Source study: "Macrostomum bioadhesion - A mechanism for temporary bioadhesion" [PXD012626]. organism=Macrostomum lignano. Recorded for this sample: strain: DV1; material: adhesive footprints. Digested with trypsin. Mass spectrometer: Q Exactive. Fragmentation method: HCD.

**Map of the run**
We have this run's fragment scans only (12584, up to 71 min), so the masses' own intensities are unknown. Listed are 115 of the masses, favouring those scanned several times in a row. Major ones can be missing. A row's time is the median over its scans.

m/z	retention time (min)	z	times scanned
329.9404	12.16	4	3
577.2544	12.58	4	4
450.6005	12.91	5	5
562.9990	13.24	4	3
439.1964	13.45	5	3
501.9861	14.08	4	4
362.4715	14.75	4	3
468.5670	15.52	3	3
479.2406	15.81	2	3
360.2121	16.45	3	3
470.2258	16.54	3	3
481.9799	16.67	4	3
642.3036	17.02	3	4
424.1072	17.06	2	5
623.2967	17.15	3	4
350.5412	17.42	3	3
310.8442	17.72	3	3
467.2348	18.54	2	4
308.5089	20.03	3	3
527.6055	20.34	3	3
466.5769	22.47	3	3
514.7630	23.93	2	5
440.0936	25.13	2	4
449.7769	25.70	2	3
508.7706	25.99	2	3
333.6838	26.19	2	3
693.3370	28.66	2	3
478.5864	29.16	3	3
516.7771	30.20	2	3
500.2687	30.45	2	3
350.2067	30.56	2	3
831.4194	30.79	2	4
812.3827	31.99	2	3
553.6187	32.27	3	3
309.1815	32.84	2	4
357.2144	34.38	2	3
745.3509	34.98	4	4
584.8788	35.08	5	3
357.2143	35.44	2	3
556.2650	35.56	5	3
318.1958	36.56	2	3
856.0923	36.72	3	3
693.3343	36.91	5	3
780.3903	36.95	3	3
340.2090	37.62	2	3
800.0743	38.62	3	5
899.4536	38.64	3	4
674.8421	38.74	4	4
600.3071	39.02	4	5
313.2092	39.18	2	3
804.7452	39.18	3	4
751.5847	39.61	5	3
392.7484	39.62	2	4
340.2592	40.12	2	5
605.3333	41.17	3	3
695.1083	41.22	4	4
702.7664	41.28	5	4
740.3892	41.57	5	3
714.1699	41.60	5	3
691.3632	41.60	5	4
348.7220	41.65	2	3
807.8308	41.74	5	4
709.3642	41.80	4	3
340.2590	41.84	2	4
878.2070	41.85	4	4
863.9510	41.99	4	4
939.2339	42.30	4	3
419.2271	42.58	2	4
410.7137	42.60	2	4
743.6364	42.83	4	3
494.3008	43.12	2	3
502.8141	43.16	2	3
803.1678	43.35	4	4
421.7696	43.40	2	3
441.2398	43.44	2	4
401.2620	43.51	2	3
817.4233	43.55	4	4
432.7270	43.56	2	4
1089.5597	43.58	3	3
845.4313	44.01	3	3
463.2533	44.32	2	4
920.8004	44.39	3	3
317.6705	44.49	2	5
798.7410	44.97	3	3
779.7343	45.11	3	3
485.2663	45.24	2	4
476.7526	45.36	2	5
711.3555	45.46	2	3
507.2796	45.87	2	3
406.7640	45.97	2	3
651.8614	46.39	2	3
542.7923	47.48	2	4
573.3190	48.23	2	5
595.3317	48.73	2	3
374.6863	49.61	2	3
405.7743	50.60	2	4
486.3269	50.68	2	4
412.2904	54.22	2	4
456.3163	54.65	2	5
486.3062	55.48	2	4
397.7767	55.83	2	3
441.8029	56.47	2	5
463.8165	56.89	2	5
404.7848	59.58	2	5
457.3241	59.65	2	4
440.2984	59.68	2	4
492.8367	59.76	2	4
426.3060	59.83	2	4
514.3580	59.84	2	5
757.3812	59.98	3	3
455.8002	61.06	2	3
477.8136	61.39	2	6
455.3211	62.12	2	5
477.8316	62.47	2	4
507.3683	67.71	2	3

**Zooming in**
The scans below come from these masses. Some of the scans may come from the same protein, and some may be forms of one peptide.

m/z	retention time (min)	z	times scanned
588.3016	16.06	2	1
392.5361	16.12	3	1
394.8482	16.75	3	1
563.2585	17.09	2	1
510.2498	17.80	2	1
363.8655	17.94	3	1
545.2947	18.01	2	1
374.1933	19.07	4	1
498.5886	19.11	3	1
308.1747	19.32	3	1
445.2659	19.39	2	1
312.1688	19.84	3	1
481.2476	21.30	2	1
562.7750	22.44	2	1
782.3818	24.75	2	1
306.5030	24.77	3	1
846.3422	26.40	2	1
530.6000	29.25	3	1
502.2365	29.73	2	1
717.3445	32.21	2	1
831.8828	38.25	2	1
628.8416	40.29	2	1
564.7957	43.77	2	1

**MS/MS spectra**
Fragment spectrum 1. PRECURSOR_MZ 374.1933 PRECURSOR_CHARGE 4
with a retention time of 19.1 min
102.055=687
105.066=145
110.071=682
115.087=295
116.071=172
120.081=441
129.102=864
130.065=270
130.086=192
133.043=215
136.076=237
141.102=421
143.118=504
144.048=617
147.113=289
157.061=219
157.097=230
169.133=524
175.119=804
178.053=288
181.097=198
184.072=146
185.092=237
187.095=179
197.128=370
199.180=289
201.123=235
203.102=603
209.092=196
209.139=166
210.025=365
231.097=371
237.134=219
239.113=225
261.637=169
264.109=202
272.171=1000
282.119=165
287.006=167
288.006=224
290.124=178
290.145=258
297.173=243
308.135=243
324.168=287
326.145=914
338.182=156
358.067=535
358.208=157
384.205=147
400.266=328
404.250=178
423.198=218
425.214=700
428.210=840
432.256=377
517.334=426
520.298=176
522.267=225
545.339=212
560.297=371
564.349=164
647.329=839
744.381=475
Peak labels: 175.119 [y1], 272.171 [y2], 400.266 [y3], 560.297 [y4], 647.329 [y5], 324.168 [y5++], 744.381 [y6], 326.145 [b3], 425.214 [b4], 522.267 [b5], 261.637 [b5++], 428.210 [y7-H2O++], 308.135 [b3-H2O], 338.182 [THV internal], 102.055 [imm E], 110.071 [imm H], 133.043 [imm C(cam)]
Rank 1: STHVPVEPSC[+57.0215]KPR
How sure: very high
Protein: GON domain-containing protein (A0A1I8G1P9)

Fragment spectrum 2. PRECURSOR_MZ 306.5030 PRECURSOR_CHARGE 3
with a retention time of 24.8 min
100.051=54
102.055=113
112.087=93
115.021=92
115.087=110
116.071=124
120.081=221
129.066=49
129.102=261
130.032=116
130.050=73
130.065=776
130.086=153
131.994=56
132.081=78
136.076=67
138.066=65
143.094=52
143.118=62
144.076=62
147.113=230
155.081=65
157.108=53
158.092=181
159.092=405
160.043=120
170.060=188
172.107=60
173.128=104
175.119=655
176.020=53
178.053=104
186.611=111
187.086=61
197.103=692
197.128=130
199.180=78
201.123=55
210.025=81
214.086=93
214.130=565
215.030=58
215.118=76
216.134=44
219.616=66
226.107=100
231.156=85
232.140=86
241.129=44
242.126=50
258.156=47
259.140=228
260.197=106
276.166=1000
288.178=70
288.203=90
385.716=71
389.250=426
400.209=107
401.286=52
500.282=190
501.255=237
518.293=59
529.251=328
Peak labels: 175.119 [y1], 276.166 [y2], 389.250 [y3], 518.293 [y4], 214.130 [b2], 400.209 [b3], 529.251 [b4], 157.108 [y1-H2O], 158.092 [y1-NH3], 258.156 [y2-H2O], 259.140 [y2-NH3], 500.282 [y4-H2O], 197.103 [b2-NH3], 501.255 [a4], 102.055 [imm E], 112.087 [imm R-NH3], 159.092 [imm W]
Rank 1: GRWEITR
How sure: very high
Protein: GON domain-containing protein (A0A1I8G1P9)

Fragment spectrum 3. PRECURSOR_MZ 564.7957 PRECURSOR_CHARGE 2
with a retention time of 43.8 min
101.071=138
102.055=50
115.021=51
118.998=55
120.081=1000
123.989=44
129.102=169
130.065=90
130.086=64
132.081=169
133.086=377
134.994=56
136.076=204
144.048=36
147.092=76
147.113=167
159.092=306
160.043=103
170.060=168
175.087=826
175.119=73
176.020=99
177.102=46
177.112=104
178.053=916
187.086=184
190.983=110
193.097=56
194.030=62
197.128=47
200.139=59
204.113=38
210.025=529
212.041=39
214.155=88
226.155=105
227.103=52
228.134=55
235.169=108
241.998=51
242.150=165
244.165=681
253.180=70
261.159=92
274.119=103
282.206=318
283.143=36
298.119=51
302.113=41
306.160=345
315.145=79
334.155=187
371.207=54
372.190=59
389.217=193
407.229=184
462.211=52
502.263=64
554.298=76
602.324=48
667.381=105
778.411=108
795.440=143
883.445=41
Peak labels: 147.113 [y1], 244.165 [y2], 407.229 [y3], 554.298 [y4], 667.381 [y5], 795.440 [y6], 334.155 [b2], 462.211 [b3], 129.102 [y1-H2O], 130.086 [y1-NH3], 226.155 [y2-H2O], 389.217 [y3-H2O], 778.411 [y6-NH3], 306.160 [a2], 101.071 [imm Q], 120.081 [imm F], 136.076 [imm Y], 159.092 [imm W]
Rank 1: FWQIFYPK
How sure: very high
Protein: GON domain-containing protein (A0A1I8G1P9)

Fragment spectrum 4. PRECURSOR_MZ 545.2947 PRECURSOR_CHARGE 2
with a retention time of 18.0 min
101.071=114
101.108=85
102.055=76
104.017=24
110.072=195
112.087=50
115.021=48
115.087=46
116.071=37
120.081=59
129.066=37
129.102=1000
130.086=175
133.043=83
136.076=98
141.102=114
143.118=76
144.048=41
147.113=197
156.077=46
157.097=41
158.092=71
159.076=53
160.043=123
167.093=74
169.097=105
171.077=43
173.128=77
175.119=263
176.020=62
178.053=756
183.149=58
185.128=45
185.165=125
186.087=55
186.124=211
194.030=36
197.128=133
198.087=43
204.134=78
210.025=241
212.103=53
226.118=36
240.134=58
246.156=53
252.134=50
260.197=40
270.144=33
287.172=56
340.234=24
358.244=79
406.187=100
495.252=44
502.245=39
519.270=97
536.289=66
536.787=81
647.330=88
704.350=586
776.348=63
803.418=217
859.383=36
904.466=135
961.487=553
Peak labels: 175.119 [y1], 246.156 [y2], 406.187 [y3], 519.270 [y4], 647.330 [y5], 704.350 [y6], 803.418 [y7], 904.466 [y8], 961.487 [y9], 186.124 [b2], 287.172 [b3], 158.092 [y1-NH3], 502.245 [y4-NH3], 169.097 [b2-NH3], 270.144 [b3-NH3], 101.108 [a1], 536.289 [precursor-H2O++], 536.787 [precursor-NH3++], 101.071 [imm Q], 112.087 [imm R-NH3], 133.043 [imm C(cam)]
Rank 1: KGTVGQIC[+57.0215]AR
How sure: very high
Protein: GON domain-containing protein (A0A1I8G1P9)

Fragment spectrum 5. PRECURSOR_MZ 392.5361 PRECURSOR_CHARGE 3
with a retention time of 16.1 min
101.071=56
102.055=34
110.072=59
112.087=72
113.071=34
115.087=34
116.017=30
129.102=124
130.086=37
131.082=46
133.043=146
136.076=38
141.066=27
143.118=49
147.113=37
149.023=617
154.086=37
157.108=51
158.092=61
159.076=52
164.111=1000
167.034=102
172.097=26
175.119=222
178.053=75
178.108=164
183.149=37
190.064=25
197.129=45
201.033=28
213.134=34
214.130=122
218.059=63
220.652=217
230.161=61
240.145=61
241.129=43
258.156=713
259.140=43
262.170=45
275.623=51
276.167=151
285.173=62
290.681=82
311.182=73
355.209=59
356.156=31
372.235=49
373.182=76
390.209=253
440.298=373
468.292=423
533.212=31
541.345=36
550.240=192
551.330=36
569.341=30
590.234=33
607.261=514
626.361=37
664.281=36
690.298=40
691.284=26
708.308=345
Peak labels: 175.119 [y1], 276.167 [y2], 390.209 [y3], 550.240 [y4], 275.623 [y4++], 607.261 [y5], 708.308 [y6], 258.156 [b2], 355.209 [b3], 178.108 [b3++], 468.292 [b4], 569.341 [b5], 285.173 [b5++], 626.361 [b6], 157.108 [y1-H2O], 158.092 [y1-NH3], 259.140 [y2-NH3], 373.182 [y3-NH3], 533.212 [y4-NH3], 590.234 [y5-NH3], 690.298 [y6-H2O], 691.284 [y6-NH3], 240.145 [b2-H2O], 241.129 [b2-NH3], 551.330 [b5-H2O], 230.161 [a2], 440.298 [a4], 541.345 [a5], 131.082 [TG-CO internal], 141.066 [TG-H2O internal], 159.076 [TG internal], 190.064 [GC[+57.0215]-CO internal], 218.059 [GC[+57.0215] internal], 112.087 [imm R-NH3], 133.043 [imm C(cam)]
Rank 1: RTPITGC[+57.0215]NTR
How sure: very high
Protein: GON domain-containing protein (A0A1I8G1P9)

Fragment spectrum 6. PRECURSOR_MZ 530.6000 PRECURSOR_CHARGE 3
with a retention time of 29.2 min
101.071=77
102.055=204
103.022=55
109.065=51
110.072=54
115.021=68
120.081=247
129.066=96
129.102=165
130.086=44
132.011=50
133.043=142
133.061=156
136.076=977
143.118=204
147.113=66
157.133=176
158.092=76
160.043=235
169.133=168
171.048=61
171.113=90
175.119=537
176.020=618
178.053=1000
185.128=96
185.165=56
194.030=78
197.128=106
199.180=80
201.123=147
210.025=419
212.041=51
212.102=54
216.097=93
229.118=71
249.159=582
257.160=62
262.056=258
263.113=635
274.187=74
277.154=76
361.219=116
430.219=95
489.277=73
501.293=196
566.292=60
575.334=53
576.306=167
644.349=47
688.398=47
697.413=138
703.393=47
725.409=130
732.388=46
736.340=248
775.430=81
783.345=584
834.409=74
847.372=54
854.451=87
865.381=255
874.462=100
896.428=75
Peak labels: 175.119 [y1], 274.187 [y2], 361.219 [y3], 489.277 [y4], 576.306 [y5], 736.340 [y6], 865.381 [y7], 430.219 [b3], 725.409 [b6], 854.451 [b7], 158.092 [y1-NH3], 257.160 [y2-NH3], 847.372 [y7-H2O], 697.413 [a6], 101.071 [imm Q], 102.055 [imm E], 133.043 [imm C(cam)]
Rank 1: RWSVPVEC[+57.0215]SQSVR
How sure: very high
Protein: GON domain-containing protein (A0A1I8G1P9)

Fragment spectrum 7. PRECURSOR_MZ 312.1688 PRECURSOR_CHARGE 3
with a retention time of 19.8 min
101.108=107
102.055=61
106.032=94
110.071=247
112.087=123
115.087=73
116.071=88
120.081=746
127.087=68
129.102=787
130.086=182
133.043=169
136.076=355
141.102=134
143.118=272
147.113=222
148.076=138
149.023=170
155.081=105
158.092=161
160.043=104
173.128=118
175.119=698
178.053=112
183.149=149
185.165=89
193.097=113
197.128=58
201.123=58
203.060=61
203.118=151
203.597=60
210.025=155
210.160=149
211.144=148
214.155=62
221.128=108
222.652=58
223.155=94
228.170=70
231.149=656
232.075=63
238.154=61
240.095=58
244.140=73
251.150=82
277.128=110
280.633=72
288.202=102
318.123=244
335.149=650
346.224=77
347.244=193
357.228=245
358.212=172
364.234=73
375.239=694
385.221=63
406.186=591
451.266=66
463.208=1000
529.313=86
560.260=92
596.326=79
Peak labels: 175.119 [y1], 335.149 [y2], 406.186 [y3], 203.597 [y3++], 463.208 [y4], 560.260 [y5], 280.633 [y5++], 228.170 [b2], 375.239 [b3], 529.313 [b5], 158.092 [y1-NH3], 318.123 [y2-NH3], 210.160 [b2-H2O], 211.144 [b2-NH3], 357.228 [b3-H2O], 358.212 [b3-NH3], 101.108 [a1], 347.244 [a3], 127.087 [PG-CO internal], 155.081 [PG internal], 232.075 [AC[+57.0215] internal], 112.087 [imm R-NH3], 120.081 [imm F], 133.043 [imm C(cam)]
Rank 1: KVFPGAC[+57.0215]R
How sure: very high
Protein: GON domain-containing protein (A0A1I8G1P9)

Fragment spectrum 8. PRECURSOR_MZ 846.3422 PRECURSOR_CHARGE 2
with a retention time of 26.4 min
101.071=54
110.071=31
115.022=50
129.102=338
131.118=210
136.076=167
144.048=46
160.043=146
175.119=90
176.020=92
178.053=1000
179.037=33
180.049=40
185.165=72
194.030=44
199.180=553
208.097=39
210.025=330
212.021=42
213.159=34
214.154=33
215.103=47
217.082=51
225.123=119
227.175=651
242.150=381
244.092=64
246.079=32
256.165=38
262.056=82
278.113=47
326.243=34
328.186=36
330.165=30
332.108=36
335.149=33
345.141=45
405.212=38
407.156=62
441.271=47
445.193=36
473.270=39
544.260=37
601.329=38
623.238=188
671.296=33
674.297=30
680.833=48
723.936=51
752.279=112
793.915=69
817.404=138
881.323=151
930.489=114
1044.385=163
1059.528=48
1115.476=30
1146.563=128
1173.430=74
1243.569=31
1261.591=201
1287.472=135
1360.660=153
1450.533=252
Peak labels: 175.119 [y1], 335.149 [y2], 623.238 [y5], 752.279 [y6], 881.323 [y7], 1044.385 [y8], 1173.430 [y9], 1287.472 [y10], 1450.533 [y11], 242.150 [b2], 405.212 [b3], 225.123 [b2-NH3], 214.154 [a2], 407.156 [YNE internal], 101.071 [imm Q], 136.076 [imm Y]
Rank 1: IQYNEYEEGC[+57.0215]AC[+57.0215]R
How sure: very high
Protein: GON domain-containing protein (A0A1I8G1P9)

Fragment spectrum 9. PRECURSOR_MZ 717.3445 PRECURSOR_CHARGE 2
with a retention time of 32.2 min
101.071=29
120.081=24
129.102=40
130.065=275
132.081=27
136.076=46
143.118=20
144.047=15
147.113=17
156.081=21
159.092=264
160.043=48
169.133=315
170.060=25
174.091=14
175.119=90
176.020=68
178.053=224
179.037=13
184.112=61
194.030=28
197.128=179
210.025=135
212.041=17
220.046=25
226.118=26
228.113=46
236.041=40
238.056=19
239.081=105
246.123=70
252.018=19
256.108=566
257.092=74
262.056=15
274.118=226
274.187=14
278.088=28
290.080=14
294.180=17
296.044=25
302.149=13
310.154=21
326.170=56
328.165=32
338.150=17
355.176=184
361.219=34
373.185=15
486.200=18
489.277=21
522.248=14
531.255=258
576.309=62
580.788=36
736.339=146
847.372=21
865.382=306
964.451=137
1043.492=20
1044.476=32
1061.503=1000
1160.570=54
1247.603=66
Against scan 6, the neutral mass is about 156.10 Da lighter. The peaks in common include scan 6's y1, y2, y3, y4, y5, y6 and y7. Moved by the same mass: scan 6's b3 to 274.118 (b2 here).
Peak labels: 175.119 [y1], 274.187 [y2], 361.219 [y3], 489.277 [y4], 576.309 [y5], 736.339 [y6], 865.382 [y7], 964.451 [y8], 1061.503 [y9], 531.255 [y9++], 1160.570 [y10], 580.788 [y10++], 1247.603 [y11], 274.118 [b2], 373.185 [b3], 847.372 [y7-H2O], 1043.492 [y9-H2O], 1044.476 [y9-NH3], 522.248 [y9-H2O++], 256.108 [b2-H2O], 355.176 [b3-H2O], 246.123 [a2], 169.133 [VP-CO internal], 197.128 [VP internal], 290.080 [EC[+57.0215] internal], 326.170 [PVE internal], 486.200 [PVEC[+57.0215] internal], 101.071 [imm Q], 159.092 [imm W]
Rank 1: WSVPVEC[+57.0215]SQSVR
How sure: very high
Protein: GON domain-containing protein (A0A1I8G1P9)

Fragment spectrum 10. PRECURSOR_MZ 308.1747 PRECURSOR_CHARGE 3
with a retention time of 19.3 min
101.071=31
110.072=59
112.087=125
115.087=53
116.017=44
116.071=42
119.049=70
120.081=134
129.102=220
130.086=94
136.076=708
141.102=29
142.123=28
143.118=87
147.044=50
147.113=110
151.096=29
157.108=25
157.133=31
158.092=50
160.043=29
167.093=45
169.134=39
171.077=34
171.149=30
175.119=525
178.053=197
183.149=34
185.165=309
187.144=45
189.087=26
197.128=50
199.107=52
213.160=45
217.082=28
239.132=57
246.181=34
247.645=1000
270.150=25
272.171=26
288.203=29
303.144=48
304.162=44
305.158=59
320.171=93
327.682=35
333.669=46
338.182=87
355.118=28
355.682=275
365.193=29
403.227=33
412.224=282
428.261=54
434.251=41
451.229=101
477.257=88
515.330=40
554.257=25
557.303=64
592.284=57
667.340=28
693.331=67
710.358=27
Peak labels: 175.119 [y1], 247.645 [y3++], 305.158 [y4++], 710.358 [y5], 355.682 [y5++], 412.224 [y6++], 213.160 [b2], 157.108 [y1-H2O], 158.092 [y1-NH3], 477.257 [y3-NH3], 239.132 [y3-NH3++], 592.284 [y4-NH3], 693.331 [y5-NH3], 185.165 [a2], 189.087 [TD-CO internal], 217.082 [TD internal], 320.171 [YR internal], 112.087 [imm R-NH3], 136.076 [imm Y]
Rank 1: VITDYRR
How sure: very high
Protein: GON domain-containing protein (A0A1I8G1P9)

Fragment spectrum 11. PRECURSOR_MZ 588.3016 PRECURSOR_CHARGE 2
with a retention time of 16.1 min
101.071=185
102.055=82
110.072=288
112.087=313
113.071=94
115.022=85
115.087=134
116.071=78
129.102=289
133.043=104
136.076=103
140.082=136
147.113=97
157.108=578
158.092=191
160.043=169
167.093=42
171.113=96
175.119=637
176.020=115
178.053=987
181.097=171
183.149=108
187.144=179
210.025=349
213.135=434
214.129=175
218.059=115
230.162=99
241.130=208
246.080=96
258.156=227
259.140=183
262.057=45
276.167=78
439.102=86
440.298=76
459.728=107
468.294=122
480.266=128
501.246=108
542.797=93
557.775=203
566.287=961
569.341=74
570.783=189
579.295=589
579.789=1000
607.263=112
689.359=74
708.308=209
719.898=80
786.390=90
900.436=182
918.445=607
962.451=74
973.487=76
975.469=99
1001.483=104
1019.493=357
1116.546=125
Same neutral mass as scan 5, in a different charge state and at about the same time. The peaks in common include scan 5's b2, b4, b5, y1, y2, y5 and y6.
Peak labels: 175.119 [y1], 276.167 [y2], 607.263 [y5], 708.308 [y6], 918.445 [y8], 459.728 [y8++], 1019.493 [y9], 258.156 [b2], 468.294 [b4], 569.341 [b5], 786.390 [b7], 900.436 [b8], 1001.483 [b9], 501.246 [b9++], 157.108 [y1-H2O], 158.092 [y1-NH3], 259.140 [y2-NH3], 241.130 [b2-NH3], 230.162 [a2], 440.298 [a4], 973.487 [a9], 579.295 [precursor-H2O++], 579.789 [precursor-NH3++], 218.059 [GC[+57.0215] internal], 112.087 [imm R-NH3], 133.043 [imm C(cam)]
Rank 1: RTPITGC[+57.0215]NTR
How sure: very high
Protein: GON domain-containing protein (A0A1I8G1P9)

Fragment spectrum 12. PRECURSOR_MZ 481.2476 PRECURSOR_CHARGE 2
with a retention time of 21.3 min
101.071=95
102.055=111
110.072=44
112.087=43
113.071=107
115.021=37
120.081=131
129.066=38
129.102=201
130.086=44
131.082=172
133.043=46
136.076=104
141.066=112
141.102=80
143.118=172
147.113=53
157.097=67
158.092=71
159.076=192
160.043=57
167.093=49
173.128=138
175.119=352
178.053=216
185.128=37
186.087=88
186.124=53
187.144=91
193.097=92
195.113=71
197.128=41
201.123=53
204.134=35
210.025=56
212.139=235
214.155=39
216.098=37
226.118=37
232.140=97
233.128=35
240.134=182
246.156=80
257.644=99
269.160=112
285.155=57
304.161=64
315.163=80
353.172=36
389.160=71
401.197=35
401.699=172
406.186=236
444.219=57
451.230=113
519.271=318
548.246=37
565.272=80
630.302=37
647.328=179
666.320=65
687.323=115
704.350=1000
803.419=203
Relative to scan 4, the neutral mass is about 128.09 Da lighter. Shared peaks include that scan's y1, y2, y3, y4, y5, y6 and y7. Shifted by that mass: that scan's b3 to 159.076 (b2 here).
Peak labels: 175.119 [y1], 246.156 [y2], 406.186 [y3], 519.271 [y4], 647.328 [y5], 704.350 [y6], 803.419 [y7], 159.076 [b2], 315.163 [b4], 158.092 [y1-NH3], 389.160 [y3-NH3], 630.302 [y5-NH3], 687.323 [y6-NH3], 444.219 [y8-NH3++], 141.066 [b2-H2O], 240.134 [b3-H2O], 131.082 [a2], 129.102 [VG-CO internal], 157.097 [VG internal], 173.128 [TV-CO internal], 186.087 [GQ internal], 201.123 [TV internal], 285.155 [VGQ internal], 101.071 [imm Q], 112.087 [imm R-NH3], 133.043 [imm C(cam)]
Rank 1: GTVGQIC[+57.0215]AR
How sure: very high
Protein: GON domain-containing protein (A0A1I8G1P9)

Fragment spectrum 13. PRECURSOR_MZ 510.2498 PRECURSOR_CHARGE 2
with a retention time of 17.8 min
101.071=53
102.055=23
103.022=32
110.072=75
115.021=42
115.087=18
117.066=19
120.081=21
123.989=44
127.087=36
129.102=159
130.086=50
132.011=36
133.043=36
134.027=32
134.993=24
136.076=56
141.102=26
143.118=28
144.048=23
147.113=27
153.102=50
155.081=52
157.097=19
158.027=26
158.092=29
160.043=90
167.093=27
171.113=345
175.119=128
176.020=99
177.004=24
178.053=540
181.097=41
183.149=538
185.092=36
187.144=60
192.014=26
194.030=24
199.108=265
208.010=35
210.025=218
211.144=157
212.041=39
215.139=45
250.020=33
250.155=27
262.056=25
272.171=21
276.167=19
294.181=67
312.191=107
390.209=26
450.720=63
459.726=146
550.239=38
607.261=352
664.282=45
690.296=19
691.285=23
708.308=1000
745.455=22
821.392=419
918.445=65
Relative to scan 5, this peptide measures about 156.10 Da lighter. Recurring here: that scan's y1, y2, y3, y4, y5 and y6. Moved by the same mass: that scan's b3 to 199.108 (b2 here), b4 to 312.191 (b3 here).
Peak labels: 175.119 [y1], 276.167 [y2], 390.209 [y3], 550.239 [y4], 607.261 [y5], 708.308 [y6], 821.392 [y7], 918.445 [y8], 459.726 [y8++], 199.108 [b2], 312.191 [b3], 158.092 [y1-NH3], 690.296 [y6-H2O], 691.285 [y6-NH3], 450.720 [y8-H2O++], 181.097 [b2-H2O], 294.181 [b3-H2O], 171.113 [a2], 183.149 [PI-CO internal], 187.144 [IT-CO internal], 211.144 [PI internal], 215.139 [IT internal], 133.043 [imm C(cam)]
Rank 1: TPITGC[+57.0215]NTR
How sure: very high
Protein: GON domain-containing protein (A0A1I8G1P9)

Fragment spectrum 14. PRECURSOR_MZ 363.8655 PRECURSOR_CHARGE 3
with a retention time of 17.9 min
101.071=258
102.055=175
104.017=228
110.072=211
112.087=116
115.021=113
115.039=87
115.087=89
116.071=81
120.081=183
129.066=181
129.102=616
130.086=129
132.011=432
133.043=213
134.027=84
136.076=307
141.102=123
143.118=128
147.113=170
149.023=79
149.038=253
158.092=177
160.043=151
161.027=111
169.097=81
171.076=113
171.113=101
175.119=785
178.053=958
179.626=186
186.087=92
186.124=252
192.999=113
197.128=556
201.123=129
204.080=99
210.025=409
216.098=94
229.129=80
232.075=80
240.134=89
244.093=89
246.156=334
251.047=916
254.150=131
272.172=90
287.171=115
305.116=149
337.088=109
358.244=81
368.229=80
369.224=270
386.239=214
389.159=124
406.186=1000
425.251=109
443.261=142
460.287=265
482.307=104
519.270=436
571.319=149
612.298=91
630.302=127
The same neutral mass as scan 4, at another charge and at about the same time. Recurring here: scan 4's b2, b3, y1, y2, y3 and y4.
Peak labels: 175.119 [y1], 246.156 [y2], 406.186 [y3], 519.270 [y4], 186.124 [b2], 287.171 [b3], 386.239 [b4], 443.261 [b5], 571.319 [b6], 158.092 [y1-NH3], 229.129 [y2-NH3], 389.159 [y3-NH3], 630.302 [y5-NH3], 169.097 [b2-NH3], 368.229 [b4-H2O], 425.251 [b5-H2O], 358.244 [a4], 101.071 [imm Q], 112.087 [imm R-NH3], 133.043 [imm C(cam)]
Rank 1: KGTVGQIC[+57.0215]AR
How sure: very high
Protein: GON domain-containing protein (A0A1I8G1P9)

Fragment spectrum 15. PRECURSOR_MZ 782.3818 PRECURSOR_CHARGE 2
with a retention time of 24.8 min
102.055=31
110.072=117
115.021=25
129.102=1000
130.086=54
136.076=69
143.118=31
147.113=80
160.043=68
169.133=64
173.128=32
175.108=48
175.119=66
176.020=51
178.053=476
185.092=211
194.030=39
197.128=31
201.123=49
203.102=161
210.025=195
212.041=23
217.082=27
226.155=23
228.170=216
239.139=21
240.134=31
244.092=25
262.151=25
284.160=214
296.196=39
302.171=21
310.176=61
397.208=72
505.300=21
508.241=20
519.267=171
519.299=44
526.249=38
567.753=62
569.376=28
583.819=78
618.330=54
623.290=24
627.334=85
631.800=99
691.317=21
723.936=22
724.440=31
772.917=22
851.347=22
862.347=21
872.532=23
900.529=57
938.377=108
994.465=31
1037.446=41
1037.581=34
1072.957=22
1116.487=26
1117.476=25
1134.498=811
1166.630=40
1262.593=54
Peak labels: 175.119 [y1], 519.267 [y4], 691.317 [y6], 851.347 [y7], 938.377 [y8], 1037.446 [y9], 1134.498 [y10], 567.753 [y10++], 1262.593 [y11], 631.800 [y11++], 203.102 [b2], 302.171 [b3], 1116.487 [y10-H2O], 1117.476 [y10-NH3], 623.290 [y11-NH3++], 185.092 [b2-H2O], 284.160 [b3-H2O], 175.108 [a2]
Rank 1: TTVKPVSC[+57.0215]GDGTWR
How sure: very high
Protein: GON domain-containing protein (A0A1I8G1P9)

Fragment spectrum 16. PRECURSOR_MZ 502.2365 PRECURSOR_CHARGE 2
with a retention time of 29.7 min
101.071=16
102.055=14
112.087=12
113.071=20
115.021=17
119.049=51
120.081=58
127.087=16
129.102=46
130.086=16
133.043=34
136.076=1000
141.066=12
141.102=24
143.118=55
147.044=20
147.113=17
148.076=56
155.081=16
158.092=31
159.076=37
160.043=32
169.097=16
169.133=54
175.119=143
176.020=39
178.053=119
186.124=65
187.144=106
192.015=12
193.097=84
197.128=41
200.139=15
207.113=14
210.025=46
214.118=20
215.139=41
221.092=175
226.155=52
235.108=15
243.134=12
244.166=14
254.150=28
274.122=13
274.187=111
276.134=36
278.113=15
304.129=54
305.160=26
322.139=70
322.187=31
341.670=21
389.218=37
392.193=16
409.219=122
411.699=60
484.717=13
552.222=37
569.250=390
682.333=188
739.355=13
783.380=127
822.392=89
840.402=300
Peak labels: 175.119 [y1], 322.187 [y2], 409.219 [y3], 569.250 [y4], 682.333 [y5], 341.670 [y5++], 783.380 [y6], 392.193 [y6++], 840.402 [y7], 221.092 [b2], 322.139 [b3], 158.092 [y1-NH3], 305.160 [y2-NH3], 552.222 [y4-NH3], 822.392 [y7-H2O], 411.699 [y7-H2O++], 304.129 [b3-H2O], 193.097 [a2], 141.066 [GT-H2O internal], 159.076 [GT internal], 187.144 [TL-CO internal], 197.128 [TL-H2O internal], 207.113 [SF-CO internal], 215.139 [TL internal], 235.108 [SF internal], 274.122 [LC[+57.0215] internal], 112.087 [imm R-NH3], 120.081 [imm F], 133.043 [imm C(cam)], 136.076 [imm Y]
Rank 1: YGTLC[+57.0215]SFR
How sure: very high
Protein: GON domain-containing protein (A0A1I8G1P9)

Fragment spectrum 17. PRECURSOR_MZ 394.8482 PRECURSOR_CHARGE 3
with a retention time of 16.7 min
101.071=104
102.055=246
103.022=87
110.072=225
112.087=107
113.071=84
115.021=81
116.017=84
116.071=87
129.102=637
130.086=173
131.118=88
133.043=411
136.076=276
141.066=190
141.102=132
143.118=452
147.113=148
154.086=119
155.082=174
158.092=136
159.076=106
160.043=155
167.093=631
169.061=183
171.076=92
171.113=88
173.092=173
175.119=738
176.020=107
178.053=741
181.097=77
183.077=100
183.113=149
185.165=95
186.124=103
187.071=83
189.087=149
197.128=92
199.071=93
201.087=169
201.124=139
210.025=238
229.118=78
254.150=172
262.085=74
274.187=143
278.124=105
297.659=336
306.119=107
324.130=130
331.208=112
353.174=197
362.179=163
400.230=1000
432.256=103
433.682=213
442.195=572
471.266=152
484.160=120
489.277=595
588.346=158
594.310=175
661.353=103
Peak labels: 175.119 [y1], 400.230 [y3], 594.310 [y4], 297.659 [y4++], 362.179 [y5++], 442.195 [y6++], 187.071 [b2], 158.092 [y1-NH3], 353.174 [y5-H2O++], 433.682 [y6-NH3++], 169.061 [b2-H2O], 102.055 [a1], 159.076 [a2], 484.160 [C[+57.0215]EH[+57.0215] internal], 101.071 [imm Q], 110.072 [imm H], 112.087 [imm R-NH3], 133.043 [imm C(cam)]
Rank 1: EGLC[+57.0215]EH[+57.0215]PQR
How sure: high
Protein: GON domain-containing protein (A0A1I8G1P9)

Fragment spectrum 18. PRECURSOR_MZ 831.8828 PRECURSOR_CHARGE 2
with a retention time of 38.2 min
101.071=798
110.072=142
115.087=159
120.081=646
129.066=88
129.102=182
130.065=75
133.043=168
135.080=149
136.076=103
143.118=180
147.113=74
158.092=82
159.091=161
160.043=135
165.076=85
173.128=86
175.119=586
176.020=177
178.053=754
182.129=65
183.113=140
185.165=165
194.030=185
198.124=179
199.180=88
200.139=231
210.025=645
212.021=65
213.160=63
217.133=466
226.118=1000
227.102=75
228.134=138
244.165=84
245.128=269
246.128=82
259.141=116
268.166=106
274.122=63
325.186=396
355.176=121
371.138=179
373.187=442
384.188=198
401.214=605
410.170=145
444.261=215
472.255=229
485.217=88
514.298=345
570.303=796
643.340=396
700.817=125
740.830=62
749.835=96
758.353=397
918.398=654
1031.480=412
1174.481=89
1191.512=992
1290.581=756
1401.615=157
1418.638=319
Peak labels: 175.119 [y1], 401.214 [y3], 514.298 [y4], 643.340 [y5], 918.398 [y7], 1031.480 [y8], 1191.512 [y9], 1290.581 [y10], 1418.638 [y11], 245.128 [b2], 373.187 [b3], 472.255 [b4], 158.092 [y1-NH3], 384.188 [y3-NH3], 1174.481 [y9-NH3], 1401.615 [y11-NH3], 700.817 [y11-H2O++], 749.835 [y12-NH3++], 355.176 [b3-H2O], 217.133 [a2], 444.261 [a4], 198.124 [PQ-CO internal], 200.139 [QV-CO internal], 226.118 [PQ internal], 227.102 [PE internal], 228.134 [QV internal], 246.128 [C[+57.0215]I-CO internal], 274.122 [C[+57.0215]I internal], 325.186 [PQV internal], 485.217 [PQVC[+57.0215] internal], 101.071 [imm Q], 120.081 [imm F], 133.043 [imm C(cam)]
Rank 1: FPQVC[+57.0215]IC[+57.0215]DELPER
How sure: very high
Protein: GON domain-containing protein (A0A1I8G1P9)

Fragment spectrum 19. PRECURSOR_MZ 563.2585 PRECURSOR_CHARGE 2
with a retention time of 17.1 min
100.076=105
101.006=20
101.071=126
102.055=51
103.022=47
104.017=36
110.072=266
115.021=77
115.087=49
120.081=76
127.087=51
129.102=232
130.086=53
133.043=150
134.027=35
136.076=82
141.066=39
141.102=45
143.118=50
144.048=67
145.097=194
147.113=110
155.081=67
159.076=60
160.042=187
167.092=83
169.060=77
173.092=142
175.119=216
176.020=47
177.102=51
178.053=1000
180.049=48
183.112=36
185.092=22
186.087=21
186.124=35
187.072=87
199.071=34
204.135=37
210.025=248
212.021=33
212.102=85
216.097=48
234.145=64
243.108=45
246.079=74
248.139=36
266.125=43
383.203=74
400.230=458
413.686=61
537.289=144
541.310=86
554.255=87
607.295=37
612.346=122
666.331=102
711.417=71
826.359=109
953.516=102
Against scan 17, this peptide measures about 57.02 Da lighter. Recurring here: that scan's b2, y1 and y3. Shifted by that mass, divided by the ion's charge: scan 17's y4 to 537.289, y6++ to 413.686.
Peak labels: 175.119 [y1], 400.230 [y3], 537.289 [y4], 666.331 [y5], 826.359 [y6], 413.686 [y6++], 187.072 [b2], 383.203 [y3-NH3], 169.060 [b2-H2O], 102.055 [a1], 159.076 [a2], 554.255 [precursor-H2O++], 101.071 [imm Q], 110.072 [imm H], 133.043 [imm C(cam)]
Rank 1: EGLC[+57.0215]EHPQR
How sure: very high
Protein: GON domain-containing protein (A0A1I8G1P9)

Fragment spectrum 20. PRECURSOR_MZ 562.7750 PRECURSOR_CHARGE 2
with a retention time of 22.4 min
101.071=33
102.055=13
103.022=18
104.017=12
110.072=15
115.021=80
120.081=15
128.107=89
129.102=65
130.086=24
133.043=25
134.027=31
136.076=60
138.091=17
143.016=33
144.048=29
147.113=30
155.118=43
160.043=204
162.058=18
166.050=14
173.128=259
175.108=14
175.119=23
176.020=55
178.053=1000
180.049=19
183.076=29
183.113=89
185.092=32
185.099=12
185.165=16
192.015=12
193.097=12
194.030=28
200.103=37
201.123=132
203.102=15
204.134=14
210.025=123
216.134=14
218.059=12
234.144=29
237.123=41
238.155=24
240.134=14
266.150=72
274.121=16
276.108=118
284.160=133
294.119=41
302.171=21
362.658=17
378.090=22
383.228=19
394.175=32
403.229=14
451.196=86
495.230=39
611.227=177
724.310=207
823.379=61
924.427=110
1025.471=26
Peak labels: 147.113 [y1], 234.144 [y2], 394.175 [y3], 451.196 [y4], 611.227 [y5], 724.310 [y6], 362.658 [y6++], 823.379 [y7], 924.427 [y8], 1025.471 [y9], 201.123 [b2], 302.171 [b3], 129.102 [y1-H2O], 130.086 [y1-NH3], 216.134 [y2-H2O], 183.113 [b2-H2O], 284.160 [b3-H2O], 383.228 [b4-H2O], 173.128 [a2], 378.090 [C[+57.0215]GC[+57.0215] internal], 133.043 [imm C(cam)]
Rank 1: VTTVIC[+57.0215]GC[+57.0215]SK
How sure: very high
Protein: GON domain-containing protein (A0A1I8G1P9)

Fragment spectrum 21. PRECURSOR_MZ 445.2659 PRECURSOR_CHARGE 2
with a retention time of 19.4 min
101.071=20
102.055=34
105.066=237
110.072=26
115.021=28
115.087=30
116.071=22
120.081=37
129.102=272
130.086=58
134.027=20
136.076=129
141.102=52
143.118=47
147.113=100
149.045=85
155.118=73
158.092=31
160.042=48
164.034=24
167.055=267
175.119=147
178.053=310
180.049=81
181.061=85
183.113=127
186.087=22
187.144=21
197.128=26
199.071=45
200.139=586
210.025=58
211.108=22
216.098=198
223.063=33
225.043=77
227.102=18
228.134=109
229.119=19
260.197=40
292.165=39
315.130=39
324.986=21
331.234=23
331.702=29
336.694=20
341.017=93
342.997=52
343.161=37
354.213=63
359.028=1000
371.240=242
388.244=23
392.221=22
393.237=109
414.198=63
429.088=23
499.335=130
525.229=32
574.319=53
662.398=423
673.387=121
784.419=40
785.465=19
Peak labels: 175.119 [y1], 371.240 [y3], 499.335 [y4], 662.398 [y5], 331.702 [y5++], 388.244 [y6++], 228.134 [b2], 158.092 [y1-NH3], 354.213 [y3-NH3], 211.108 [b2-NH3], 200.139 [a2], 136.076 [imm Y]
Rank 1: NIYKPVR
How sure: very high
Protein: GON domain-containing protein (A0A1I8G1P9)

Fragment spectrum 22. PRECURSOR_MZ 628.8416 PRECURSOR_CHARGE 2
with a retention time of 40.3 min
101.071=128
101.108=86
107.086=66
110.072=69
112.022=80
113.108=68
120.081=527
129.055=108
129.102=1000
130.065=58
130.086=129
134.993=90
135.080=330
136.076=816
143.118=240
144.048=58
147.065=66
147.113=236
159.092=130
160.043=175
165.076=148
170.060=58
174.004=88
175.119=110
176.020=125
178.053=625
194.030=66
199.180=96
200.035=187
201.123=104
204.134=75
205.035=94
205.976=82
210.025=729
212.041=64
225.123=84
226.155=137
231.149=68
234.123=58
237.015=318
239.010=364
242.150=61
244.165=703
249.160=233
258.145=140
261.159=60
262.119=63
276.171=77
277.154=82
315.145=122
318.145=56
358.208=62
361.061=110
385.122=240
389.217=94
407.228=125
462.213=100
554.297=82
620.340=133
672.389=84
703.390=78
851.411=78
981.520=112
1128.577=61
Against scan 3, this peptide measures about 128.09 Da heavier. Shared peaks include that scan's y1, y2, y3 and y4.
Peak labels: 147.113 [y1], 244.165 [y2], 407.228 [y3], 554.297 [y4], 981.520 [y7], 1128.577 [y8], 276.171 [b2], 703.390 [b5], 129.102 [y1-H2O], 130.086 [y1-NH3], 226.155 [y2-H2O], 389.217 [y3-H2O], 101.108 [a1], 462.213 [FWQ internal], 101.071 [imm Q], 120.081 [imm F], 136.076 [imm Y], 159.092 [imm W]
Rank 1: KFWQIFYPK
How sure: very high
Protein: GON domain-containing protein (A0A1I8G1P9)

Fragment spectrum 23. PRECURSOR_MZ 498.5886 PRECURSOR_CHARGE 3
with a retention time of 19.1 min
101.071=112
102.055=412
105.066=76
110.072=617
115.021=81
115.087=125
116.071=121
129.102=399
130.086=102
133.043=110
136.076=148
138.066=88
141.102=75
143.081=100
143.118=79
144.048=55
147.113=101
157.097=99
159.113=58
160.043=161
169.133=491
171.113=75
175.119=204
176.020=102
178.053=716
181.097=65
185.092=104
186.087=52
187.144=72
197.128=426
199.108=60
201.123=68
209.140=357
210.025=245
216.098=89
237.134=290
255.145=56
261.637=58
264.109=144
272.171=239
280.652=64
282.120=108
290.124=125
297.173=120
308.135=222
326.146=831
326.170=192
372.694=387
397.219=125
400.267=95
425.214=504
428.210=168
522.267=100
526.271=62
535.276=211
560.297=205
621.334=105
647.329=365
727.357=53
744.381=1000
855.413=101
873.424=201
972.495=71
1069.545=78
The same neutral mass as scan 1, in a different charge state and at about the same time. The peaks in common include scan 1's b5, b5++, y1, y2, y3, y4, y5 and y6.
Peak labels: 175.119 [y1], 272.171 [y2], 400.267 [y3], 560.297 [y4], 280.652 [y4++], 647.329 [y5], 744.381 [y6], 372.694 [y6++], 873.424 [y7], 972.495 [y8], 1069.545 [y9], 535.276 [y9++], 326.146 [b3], 425.214 [b4], 522.267 [b5], 261.637 [b5++], 621.334 [b6], 255.145 [y2-NH3], 727.357 [y6-NH3], 855.413 [y7-H2O], 428.210 [y7-H2O++], 526.271 [y9-H2O++], 308.135 [b3-H2O], 397.219 [a4], 157.097 [PS-CO internal], 169.133 [VP-CO internal], 185.092 [PS internal], 197.128 [VP internal], 209.140 [HV-CO internal], 237.134 [HV internal], 326.170 [PVE internal], 102.055 [imm E], 110.072 [imm H], 133.043 [imm C(cam)]
Rank 1: STHVPVEPSC[+57.0215]KPR
How sure: very high
Protein: GON domain-containing protein (A0A1I8G1P9)

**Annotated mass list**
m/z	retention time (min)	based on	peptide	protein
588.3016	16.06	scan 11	RTPITGC[+57.0215]NTR	GON domain-containing protein (A0A1I8G1P9)
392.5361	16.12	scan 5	RTPITGC[+57.0215]NTR	GON domain-containing protein (A0A1I8G1P9)
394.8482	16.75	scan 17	EGLC[+57.0215]EH[+57.0215]PQR	GON domain-containing protein (A0A1I8G1P9)
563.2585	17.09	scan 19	EGLC[+57.0215]EHPQR	GON domain-containing protein (A0A1I8G1P9)
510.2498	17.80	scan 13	TPITGC[+57.0215]NTR	GON domain-containing protein (A0A1I8G1P9)
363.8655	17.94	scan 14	KGTVGQIC[+57.0215]AR	GON domain-containing protein (A0A1I8G1P9)
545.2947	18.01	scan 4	KGTVGQIC[+57.0215]AR	GON domain-containing protein (A0A1I8G1P9)
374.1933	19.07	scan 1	STHVPVEPSC[+57.0215]KPR	GON domain-containing protein (A0A1I8G1P9)
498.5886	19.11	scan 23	STHVPVEPSC[+57.0215]KPR	GON domain-containing protein (A0A1I8G1P9)
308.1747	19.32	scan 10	VITDYRR	GON domain-containing protein (A0A1I8G1P9)
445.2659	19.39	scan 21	NIYKPVR	GON domain-containing protein (A0A1I8G1P9)
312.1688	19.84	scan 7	KVFPGAC[+57.0215]R	GON domain-containing protein (A0A1I8G1P9)
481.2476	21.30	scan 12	GTVGQIC[+57.0215]AR	GON domain-containing protein (A0A1I8G1P9)
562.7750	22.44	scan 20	VTTVIC[+57.0215]GC[+57.0215]SK	GON domain-containing protein (A0A1I8G1P9)
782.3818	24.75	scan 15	TTVKPVSC[+57.0215]GDGTWR	GON domain-containing protein (A0A1I8G1P9)
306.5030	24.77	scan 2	GRWEITR	GON domain-containing protein (A0A1I8G1P9)
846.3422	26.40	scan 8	IQYNEYEEGC[+57.0215]AC[+57.0215]R	GON domain-containing protein (A0A1I8G1P9)
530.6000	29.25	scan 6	RWSVPVEC[+57.0215]SQSVR	GON domain-containing protein (A0A1I8G1P9)
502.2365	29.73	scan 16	YGTLC[+57.0215]SFR	GON domain-containing protein (A0A1I8G1P9)
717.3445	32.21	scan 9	WSVPVEC[+57.0215]SQSVR	GON domain-containing protein (A0A1I8G1P9)
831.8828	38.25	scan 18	FPQVC[+57.0215]IC[+57.0215]DELPER	GON domain-containing protein (A0A1I8G1P9)
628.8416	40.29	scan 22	KFWQIFYPK	GON domain-containing protein (A0A1I8G1P9)
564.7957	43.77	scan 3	FWQIFYPK	GON domain-containing protein (A0A1I8G1P9)

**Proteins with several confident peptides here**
- Scans 1, 2, 3, 4, 5, 6, 7, 8, 9, 10, 11, 12, 13, 14, 15, 16, 17, 18, 19, 20, 21, 22 and 23: 19 peptides of GON domain-containing protein (A0A1I8G1P9). These scans cover residues 2501-2513, 2552-2564, 2603-2616, 2696-2708, 2927-2936, 3052-3059, 3102-3110, 3120-3126, 3134-3141, 3155-3167, 3247-3253, 3266-3275, 3286-3292 and 3379-3397 of its 4800 residues.